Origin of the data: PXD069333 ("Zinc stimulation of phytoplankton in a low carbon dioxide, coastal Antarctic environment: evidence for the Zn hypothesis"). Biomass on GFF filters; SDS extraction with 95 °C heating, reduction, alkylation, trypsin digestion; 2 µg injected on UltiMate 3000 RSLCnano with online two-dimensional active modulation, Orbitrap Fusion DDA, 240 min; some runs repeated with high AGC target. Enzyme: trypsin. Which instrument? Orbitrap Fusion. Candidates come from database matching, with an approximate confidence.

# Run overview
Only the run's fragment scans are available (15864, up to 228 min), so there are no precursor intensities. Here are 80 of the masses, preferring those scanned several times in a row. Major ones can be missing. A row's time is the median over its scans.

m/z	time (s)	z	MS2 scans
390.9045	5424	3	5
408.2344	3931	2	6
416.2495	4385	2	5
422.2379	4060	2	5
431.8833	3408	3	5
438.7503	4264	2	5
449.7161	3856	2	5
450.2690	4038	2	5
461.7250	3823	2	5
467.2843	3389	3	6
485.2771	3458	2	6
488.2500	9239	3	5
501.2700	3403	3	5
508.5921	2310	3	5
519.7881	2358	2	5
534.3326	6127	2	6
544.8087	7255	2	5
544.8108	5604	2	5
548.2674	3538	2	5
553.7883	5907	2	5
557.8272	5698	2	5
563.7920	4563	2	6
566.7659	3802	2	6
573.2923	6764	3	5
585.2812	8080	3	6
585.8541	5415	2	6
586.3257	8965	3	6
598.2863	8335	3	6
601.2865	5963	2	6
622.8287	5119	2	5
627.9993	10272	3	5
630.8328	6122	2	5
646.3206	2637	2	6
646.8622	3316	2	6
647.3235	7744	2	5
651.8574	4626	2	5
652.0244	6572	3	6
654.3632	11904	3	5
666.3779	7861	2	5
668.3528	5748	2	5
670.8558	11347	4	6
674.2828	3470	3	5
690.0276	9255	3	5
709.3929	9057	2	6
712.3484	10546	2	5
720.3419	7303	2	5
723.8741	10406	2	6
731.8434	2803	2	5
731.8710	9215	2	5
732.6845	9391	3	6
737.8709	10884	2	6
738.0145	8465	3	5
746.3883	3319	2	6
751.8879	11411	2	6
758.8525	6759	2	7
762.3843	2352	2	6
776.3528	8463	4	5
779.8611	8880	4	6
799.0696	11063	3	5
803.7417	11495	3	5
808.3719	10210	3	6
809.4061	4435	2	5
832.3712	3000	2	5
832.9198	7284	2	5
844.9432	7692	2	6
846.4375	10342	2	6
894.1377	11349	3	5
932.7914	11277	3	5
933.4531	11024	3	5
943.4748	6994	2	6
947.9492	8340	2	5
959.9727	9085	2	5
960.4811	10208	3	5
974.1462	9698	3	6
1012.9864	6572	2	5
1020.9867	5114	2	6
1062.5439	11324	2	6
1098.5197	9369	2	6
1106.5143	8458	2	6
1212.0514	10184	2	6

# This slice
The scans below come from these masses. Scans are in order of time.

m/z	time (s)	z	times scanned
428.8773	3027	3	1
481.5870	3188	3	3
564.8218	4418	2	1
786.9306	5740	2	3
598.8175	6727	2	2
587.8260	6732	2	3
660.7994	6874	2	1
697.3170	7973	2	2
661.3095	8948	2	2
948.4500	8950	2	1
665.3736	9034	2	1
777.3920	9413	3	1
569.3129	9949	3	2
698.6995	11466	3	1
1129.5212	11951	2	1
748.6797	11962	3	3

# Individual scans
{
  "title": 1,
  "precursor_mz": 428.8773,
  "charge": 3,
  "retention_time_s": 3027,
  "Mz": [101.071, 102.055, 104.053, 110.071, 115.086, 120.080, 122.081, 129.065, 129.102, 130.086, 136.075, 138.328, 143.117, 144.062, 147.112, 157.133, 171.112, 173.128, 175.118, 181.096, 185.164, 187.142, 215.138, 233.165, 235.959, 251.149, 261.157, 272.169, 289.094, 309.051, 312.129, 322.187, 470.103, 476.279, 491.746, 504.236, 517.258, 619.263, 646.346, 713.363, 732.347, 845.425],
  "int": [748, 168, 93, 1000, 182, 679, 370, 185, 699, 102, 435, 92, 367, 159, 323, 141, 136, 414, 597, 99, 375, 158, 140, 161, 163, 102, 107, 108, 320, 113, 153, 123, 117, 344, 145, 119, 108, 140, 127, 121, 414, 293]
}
Annotated peaks: {"y1": 175.12, "y4": 504.24, "y5": 619.26, "y6": 732.35, "y7": 845.43, "y8^2": 491.75, "b2": 129.07, "a2": 101.07, "internal SSH": 312.13, "imm(E)": 102.06, "imm(H)": 110.07}
Peptide: GASSHLLDEAER
Probability: 98%

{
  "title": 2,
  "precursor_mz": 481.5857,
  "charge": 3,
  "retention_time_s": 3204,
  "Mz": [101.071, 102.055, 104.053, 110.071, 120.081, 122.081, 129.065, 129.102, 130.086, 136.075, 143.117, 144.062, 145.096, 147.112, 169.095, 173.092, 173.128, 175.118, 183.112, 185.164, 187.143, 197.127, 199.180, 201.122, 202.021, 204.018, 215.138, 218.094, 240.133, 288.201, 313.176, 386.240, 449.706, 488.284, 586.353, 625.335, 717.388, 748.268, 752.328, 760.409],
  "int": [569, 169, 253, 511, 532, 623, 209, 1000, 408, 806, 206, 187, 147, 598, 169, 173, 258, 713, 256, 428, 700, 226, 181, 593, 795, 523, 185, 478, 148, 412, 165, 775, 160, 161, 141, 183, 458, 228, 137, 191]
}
Annotated peaks: no assignments
Peptide: unassigned

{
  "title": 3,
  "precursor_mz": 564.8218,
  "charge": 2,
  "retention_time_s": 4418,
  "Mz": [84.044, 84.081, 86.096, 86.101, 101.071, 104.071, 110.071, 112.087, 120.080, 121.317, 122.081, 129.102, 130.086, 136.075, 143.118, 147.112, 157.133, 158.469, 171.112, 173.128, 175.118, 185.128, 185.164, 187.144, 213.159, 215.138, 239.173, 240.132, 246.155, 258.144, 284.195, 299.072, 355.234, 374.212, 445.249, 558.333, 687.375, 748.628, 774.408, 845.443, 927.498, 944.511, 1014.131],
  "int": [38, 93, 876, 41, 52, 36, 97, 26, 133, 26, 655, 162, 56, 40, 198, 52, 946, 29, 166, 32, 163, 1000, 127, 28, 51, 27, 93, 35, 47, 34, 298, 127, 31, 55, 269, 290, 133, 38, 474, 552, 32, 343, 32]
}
Annotated peaks: {"y1": 175.12, "y2": 246.16, "y3": 374.21, "y4": 445.25, "y5": 558.33, "y6": 687.38, "y7": 774.41, "y8": 845.44, "y9": 944.51, "b2": 185.13, "b3": 284.20, "b4": 355.23, "a2": 157.13, "internal VA-CO": 143.12, "internal VA": 171.11, "internal IV-CO": 185.16, "internal IV": 213.16, "internal VAS-H2O": 240.13, "internal VAS": 258.14, "imm(E-H2O)": 84.04, "imm(L/I)": 86.10, "imm(Q)": 101.07, "imm(R-NH3)": 112.09}
Peptide: AIVASEIAQAR
Probability: 99%

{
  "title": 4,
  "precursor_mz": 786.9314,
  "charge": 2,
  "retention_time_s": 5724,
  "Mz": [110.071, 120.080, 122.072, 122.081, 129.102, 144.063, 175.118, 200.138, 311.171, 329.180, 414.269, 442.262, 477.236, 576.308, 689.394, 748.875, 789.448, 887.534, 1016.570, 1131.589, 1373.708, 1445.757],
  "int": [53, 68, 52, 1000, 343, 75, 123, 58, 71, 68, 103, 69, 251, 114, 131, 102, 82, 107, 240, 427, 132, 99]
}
Annotated peaks: {"y1": 175.12, "y5": 477.24, "y6": 576.31, "y7": 689.39, "y9": 887.53, "y10": 1016.57, "y11": 1131.59, "y13": 1373.71, "b2": 200.14, "b3": 329.18, "b4": 442.26, "b3-H2O": 311.17, "a4": 414.27}
Peptide: KAEIDEVVLVGGSTR
Probability: 99%

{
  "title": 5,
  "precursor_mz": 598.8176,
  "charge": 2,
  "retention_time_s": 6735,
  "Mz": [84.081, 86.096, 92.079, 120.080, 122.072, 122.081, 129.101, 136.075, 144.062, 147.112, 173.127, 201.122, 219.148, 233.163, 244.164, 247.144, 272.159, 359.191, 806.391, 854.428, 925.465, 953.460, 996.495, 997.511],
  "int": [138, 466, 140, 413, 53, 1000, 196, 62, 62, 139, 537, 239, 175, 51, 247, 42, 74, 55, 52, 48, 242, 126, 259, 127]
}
Annotated peaks: {"y1": 147.11, "y2": 244.16, "y8": 854.43, "y9": 925.47, "y10": 996.50, "b2": 201.12, "b3": 272.16, "b9": 806.39, "b10": 953.46, "y1-H2O": 129.10, "a2": 173.13, "imm(K-NH3)": 84.08, "imm(L/I)": 86.10, "imm(F)": 120.08}
Peptide: SIAAGVVEGFPK, carrying a sodium ion in place of a proton (+21.982 Da) at an undetermined site
Probability: 90%

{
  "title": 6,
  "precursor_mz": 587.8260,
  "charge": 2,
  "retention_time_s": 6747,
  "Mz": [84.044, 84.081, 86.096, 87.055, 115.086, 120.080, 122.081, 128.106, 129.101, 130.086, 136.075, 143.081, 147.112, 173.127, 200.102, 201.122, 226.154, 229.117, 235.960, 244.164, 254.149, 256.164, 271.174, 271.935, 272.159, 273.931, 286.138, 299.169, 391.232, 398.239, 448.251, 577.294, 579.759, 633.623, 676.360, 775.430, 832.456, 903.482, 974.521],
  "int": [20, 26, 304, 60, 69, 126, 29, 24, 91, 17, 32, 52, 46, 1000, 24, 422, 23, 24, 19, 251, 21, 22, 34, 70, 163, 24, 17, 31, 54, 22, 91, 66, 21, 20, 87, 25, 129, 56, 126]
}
Compared with scan 5, this peptide measures about 21.98 Da lighter. Recurring here: that scan's b2, b3, y1 and y2. Shifted by that mass: that scan's y8 to 832.46, y9 to 903.48, y10 to 974.52.
Annotated peaks: {"y1": 147.11, "y2": 244.16, "y3": 391.23, "y4": 448.25, "y5": 577.29, "y6": 676.36, "y7": 775.43, "y8": 832.46, "y9": 903.48, "y10": 974.52, "b2": 201.12, "b3": 272.16, "y1-H2O": 129.10, "y1-NH3": 130.09, "y2-H2O": 226.15, "b3-H2O": 254.15, "a2": 173.13, "internal AA-CO": 115.09, "internal AA": 143.08, "internal AAG": 200.10, "internal VE": 229.12, "internal IAA": 256.16, "internal VEG": 286.14, "internal AAGV": 299.17, "imm(E-H2O)": 84.04, "imm(K-NH3)": 84.08, "imm(L/I)": 86.10, "imm(F)": 120.08}
Peptide: SIAAGVVEGFPK
Probability: 99%

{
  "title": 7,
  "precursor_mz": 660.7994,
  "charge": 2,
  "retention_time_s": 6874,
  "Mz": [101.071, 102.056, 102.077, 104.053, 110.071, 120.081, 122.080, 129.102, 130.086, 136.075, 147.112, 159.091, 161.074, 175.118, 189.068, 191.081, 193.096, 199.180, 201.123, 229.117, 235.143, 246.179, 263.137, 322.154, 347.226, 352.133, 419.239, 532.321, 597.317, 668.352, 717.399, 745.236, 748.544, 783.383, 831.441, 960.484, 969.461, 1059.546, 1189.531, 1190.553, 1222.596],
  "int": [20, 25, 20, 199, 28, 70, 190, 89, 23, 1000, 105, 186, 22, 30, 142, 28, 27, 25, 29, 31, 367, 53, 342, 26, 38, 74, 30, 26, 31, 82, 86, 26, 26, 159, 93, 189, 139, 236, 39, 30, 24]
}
Annotated peaks: {"y1": 147.11, "y2": 246.18, "y3": 347.23, "y5": 597.32, "y6": 668.35, "y7": 783.38, "y8": 969.46, "y10": 1189.53, "b2": 189.07, "b3": 352.13, "y1-H2O": 129.10, "y1-NH3": 130.09, "a2": 161.07, "internal TV": 201.12, "imm(M)": 104.05, "imm(Y)": 136.08, "imm(W)": 159.09}
Peptide: MGYWDASYTVK
Probability: 99%

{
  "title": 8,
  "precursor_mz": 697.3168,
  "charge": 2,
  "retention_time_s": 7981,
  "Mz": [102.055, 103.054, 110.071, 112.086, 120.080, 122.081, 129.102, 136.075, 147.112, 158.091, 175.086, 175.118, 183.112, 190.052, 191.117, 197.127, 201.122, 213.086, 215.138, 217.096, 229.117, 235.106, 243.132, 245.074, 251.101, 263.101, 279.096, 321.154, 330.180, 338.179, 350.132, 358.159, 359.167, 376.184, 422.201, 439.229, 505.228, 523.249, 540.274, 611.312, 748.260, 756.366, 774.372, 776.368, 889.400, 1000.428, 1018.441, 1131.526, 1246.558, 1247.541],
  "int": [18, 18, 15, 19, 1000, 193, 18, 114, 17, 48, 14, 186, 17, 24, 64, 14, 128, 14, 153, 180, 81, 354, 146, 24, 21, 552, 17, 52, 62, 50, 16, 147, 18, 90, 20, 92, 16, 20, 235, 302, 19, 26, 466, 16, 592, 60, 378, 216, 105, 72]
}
Annotated peaks: {"y1": 175.12, "y2": 338.18, "y3": 439.23, "y4": 540.27, "y5": 611.31, "y6": 774.37, "y7": 889.40, "y8": 1018.44, "y9": 1131.53, "y10": 1246.56, "b2": 263.10, "b3": 376.18, "b4": 505.23, "y1-NH3": 158.09, "y2-NH3": 321.15, "y3-NH3": 422.20, "y4-NH3": 523.25, "y6-H2O": 756.37, "y8-H2O": 1000.43, "a2": 235.11, "internal DL-CO": 201.12, "internal LE-CO": 215.14, "internal DL": 229.12, "internal LE": 243.13, "internal ED": 245.07, "internal DY-CO": 251.10, "internal DY": 279.10, "internal DYA": 350.13, "internal DLE": 358.16, "imm(E)": 102.06, "imm(R-NH3)": 112.09, "imm(F)": 120.08, "imm(Y)": 136.08}
Peptide: FDLEDYATTYR
Probability: 99%

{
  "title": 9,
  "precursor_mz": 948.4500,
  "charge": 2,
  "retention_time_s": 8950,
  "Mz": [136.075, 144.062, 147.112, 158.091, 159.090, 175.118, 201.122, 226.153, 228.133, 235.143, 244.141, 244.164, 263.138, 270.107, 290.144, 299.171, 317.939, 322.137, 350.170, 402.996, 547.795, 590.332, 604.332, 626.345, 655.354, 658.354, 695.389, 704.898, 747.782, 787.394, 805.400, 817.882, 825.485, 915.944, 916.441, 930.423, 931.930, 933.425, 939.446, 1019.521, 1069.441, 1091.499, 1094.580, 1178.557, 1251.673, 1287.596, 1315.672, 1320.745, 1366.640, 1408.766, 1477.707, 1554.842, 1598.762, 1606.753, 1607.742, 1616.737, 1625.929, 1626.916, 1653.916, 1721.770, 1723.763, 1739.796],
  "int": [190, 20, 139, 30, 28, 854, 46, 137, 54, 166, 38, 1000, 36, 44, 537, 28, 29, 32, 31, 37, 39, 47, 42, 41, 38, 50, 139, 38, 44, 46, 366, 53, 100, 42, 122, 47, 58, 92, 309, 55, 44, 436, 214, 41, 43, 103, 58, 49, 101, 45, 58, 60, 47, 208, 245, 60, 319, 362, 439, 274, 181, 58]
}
Annotated peaks: no assignments
Peptide: unknown

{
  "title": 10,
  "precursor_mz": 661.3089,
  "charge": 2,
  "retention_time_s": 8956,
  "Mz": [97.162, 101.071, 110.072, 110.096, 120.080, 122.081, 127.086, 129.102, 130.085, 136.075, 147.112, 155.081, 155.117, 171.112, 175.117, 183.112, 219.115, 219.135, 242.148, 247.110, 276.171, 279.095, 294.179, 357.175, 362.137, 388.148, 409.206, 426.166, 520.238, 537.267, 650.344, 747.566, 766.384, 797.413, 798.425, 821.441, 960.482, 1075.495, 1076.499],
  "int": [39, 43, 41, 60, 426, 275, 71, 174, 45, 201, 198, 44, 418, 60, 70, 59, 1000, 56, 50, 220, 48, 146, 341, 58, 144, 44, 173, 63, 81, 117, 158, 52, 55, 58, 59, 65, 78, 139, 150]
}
Annotated peaks: {"y1": 147.11, "y2": 294.18, "y3": 409.21, "y4": 537.27, "y5": 650.34, "y6": 797.41, "y7": 960.48, "y8": 1075.50, "b2": 247.11, "b3": 362.14, "y1-H2O": 129.10, "y1-NH3": 130.09, "y2-H2O": 276.17, "y4-NH3": 520.24, "b2-CH4SO": 183.11, "a2": 219.12, "internal LQ": 242.15, "internal DY": 279.10, "internal LQD": 357.18, "internal DYF": 426.17, "imm(Q)": 101.07, "imm(F)": 120.08, "imm(Y)": 136.08, "y8 M+1": 1076.50}
Peptide: M[Oxidation]VDYFLQDFK
Probability: 99%

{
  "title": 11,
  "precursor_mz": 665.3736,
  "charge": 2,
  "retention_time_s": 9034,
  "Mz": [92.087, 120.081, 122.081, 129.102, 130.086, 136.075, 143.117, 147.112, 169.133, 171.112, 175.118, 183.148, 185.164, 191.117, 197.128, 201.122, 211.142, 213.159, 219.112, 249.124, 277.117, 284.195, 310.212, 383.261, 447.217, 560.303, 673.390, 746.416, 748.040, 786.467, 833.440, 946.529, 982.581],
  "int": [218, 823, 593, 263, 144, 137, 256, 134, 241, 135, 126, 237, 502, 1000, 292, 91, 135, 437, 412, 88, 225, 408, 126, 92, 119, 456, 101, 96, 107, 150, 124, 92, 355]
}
Annotated peaks: {"y1": 147.11, "y4": 447.22, "y5": 560.30, "y6": 673.39, "y7": 786.47, "y9": 982.58, "b2": 219.11, "y1-H2O": 129.10, "y1-NH3": 130.09, "a2": 191.12, "internal LG-CO": 143.12, "internal PV-CO": 169.13, "internal LG": 171.11, "internal VL-CO": 185.16, "internal PV": 197.13, "internal VL": 213.16, "internal FE-CO": 249.12, "internal FE": 277.12, "internal ILG": 284.20, "internal PVL": 310.21, "imm(F)": 120.08}
Peptide: AFEPVLILGQDK
Probability: 99%

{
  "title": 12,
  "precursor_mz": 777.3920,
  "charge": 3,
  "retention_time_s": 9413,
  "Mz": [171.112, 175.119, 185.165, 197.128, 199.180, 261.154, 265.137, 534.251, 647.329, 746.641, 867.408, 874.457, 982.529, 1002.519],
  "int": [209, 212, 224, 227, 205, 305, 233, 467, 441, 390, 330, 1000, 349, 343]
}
Annotated peaks: {"y3": 261.15, "y6": 534.25, "y7": 647.33, "y10": 874.46, "y11": 1002.52, "b2": 171.11, "b9": 867.41}
Peptide: GINPDEAVAYGAAVQGGILSGEGGK
Probability: 90%

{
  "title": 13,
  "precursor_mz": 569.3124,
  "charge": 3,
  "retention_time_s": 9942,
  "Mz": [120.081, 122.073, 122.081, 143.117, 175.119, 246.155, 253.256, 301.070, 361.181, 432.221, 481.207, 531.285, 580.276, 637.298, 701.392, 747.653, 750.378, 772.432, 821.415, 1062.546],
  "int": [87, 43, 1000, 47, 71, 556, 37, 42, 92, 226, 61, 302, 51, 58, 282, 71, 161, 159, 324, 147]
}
Annotated peaks: {"y1": 175.12, "y2": 246.16, "y3": 361.18, "y4": 432.22, "y5": 531.29, "y7": 701.39, "y8": 772.43, "b4": 481.21, "b5": 580.28, "b6": 637.30, "b7": 750.38, "b8": 821.42, "b11": 1062.55}
Peptide: IDDHVGIAIAGLVADAR
Probability: 99%

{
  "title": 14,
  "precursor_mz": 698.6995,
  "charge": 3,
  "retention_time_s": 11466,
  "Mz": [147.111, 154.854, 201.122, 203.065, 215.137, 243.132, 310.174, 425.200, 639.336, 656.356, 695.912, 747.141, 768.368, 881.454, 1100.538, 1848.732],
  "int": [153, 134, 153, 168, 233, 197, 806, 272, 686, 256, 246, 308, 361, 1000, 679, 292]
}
Annotated peaks: {"y1": 147.11, "y2": 310.17, "y3": 425.20, "y5": 639.34, "y6": 768.37, "y7": 881.45, "b6": 656.36, "b10": 1100.54, "internal IS": 201.12, "internal SD": 203.07, "internal TL": 215.14, "internal LE": 243.13}
Peptide: KVEGLEISDEILETLDYK
Probability: 90%

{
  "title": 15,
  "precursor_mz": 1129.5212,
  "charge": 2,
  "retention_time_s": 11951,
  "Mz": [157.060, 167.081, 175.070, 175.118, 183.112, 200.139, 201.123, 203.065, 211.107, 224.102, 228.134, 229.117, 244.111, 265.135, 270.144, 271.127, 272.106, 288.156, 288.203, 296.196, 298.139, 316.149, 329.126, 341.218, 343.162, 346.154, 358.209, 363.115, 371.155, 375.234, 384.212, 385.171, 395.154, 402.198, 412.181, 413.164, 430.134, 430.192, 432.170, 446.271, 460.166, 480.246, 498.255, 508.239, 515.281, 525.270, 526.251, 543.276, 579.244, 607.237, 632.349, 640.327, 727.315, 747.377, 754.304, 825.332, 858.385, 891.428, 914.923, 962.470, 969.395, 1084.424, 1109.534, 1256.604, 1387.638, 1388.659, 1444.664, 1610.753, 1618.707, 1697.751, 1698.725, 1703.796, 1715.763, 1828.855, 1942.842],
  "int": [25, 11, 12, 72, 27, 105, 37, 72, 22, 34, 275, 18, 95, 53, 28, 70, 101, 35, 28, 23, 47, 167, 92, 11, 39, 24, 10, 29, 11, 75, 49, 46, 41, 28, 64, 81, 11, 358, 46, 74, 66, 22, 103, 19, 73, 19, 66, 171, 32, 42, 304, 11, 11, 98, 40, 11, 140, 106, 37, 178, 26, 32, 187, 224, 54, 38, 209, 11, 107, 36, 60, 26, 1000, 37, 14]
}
Annotated peaks: {"y1": 175.12, "y2": 288.20, "y3": 375.23, "y4": 446.27, "y7": 891.43, "y8": 962.47, "y9": 1109.53, "y10": 1256.60, "y11": 1387.64, "y12": 1444.66, "y13": 1618.71, "y14": 1715.76, "y14^2": 858.39, "y15": 1828.86, "y15^2": 914.92, "b2": 203.07, "b3": 316.15, "b4": 430.19, "b5": 543.28, "b6": 640.33, "y3-NH3": 358.21, "y14-H2O": 1697.75, "y14-NH3": 1698.73, "b3-H2O": 298.14, "b4-H2O": 412.18, "b4-NH3": 413.16, "b5-H2O": 525.27, "b5-NH3": 526.25, "a2": 175.07, "a3": 288.16, "a4": 402.20, "a5": 515.28, "internal SL-H2O": 183.11, "internal IN-CO": 200.14, "internal SL": 201.12, "internal IN": 228.13, "internal DI": 229.12, "internal PC[Propionamide]-CO": 244.11, "internal PC[Propionamide]": 272.11, "internal PC[Propionamide]G": 329.13, "internal INL": 341.22, "internal DIN": 343.16, "internal C[Propionamide]GM": 363.12, "internal PC[Propionamide]GM": 460.17, "internal PC[Propionamide]GMF": 607.24, "internal PC[Propionamide]GMFF": 754.30}
Peptide: SDINLPC[Propionamide]GMFFAQDW[Oxidation]ASLR
Probability: 90%

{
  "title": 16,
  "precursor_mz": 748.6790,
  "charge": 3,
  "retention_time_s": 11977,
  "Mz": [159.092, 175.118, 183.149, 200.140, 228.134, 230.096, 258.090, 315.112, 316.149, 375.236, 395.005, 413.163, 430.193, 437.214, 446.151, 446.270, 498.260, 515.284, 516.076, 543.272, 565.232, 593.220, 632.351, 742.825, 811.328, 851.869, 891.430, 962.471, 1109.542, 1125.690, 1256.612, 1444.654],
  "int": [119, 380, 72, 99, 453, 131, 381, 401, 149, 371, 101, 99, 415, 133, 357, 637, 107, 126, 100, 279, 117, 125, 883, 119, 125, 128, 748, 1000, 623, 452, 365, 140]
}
Annotated peaks: no assignments
Peptide: no peptide assigned

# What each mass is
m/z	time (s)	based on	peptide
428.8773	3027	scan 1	GASSHLLDEAER
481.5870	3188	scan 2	no label
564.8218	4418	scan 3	AIVASEIAQAR
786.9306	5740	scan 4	KAEIDEVVLVGGSTR
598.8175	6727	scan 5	SIAAGVVEGFPK, carrying a sodium ion in place of a proton (+21.982 Da) at an undetermined site
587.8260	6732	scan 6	SIAAGVVEGFPK
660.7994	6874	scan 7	MGYWDASYTVK
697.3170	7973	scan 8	FDLEDYATTYR
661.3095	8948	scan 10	M[Oxidation]VDYFLQDFK
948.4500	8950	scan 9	no label
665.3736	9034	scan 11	AFEPVLILGQDK
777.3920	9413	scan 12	GINPDEAVAYGAAVQGGILSGEGGK
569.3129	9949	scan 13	IDDHVGIAIAGLVADAR
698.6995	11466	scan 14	KVEGLEISDEILETLDYK
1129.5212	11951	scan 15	SDINLPC[Propionamide]GMFFAQDW[Oxidation]ASLR
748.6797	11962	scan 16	no label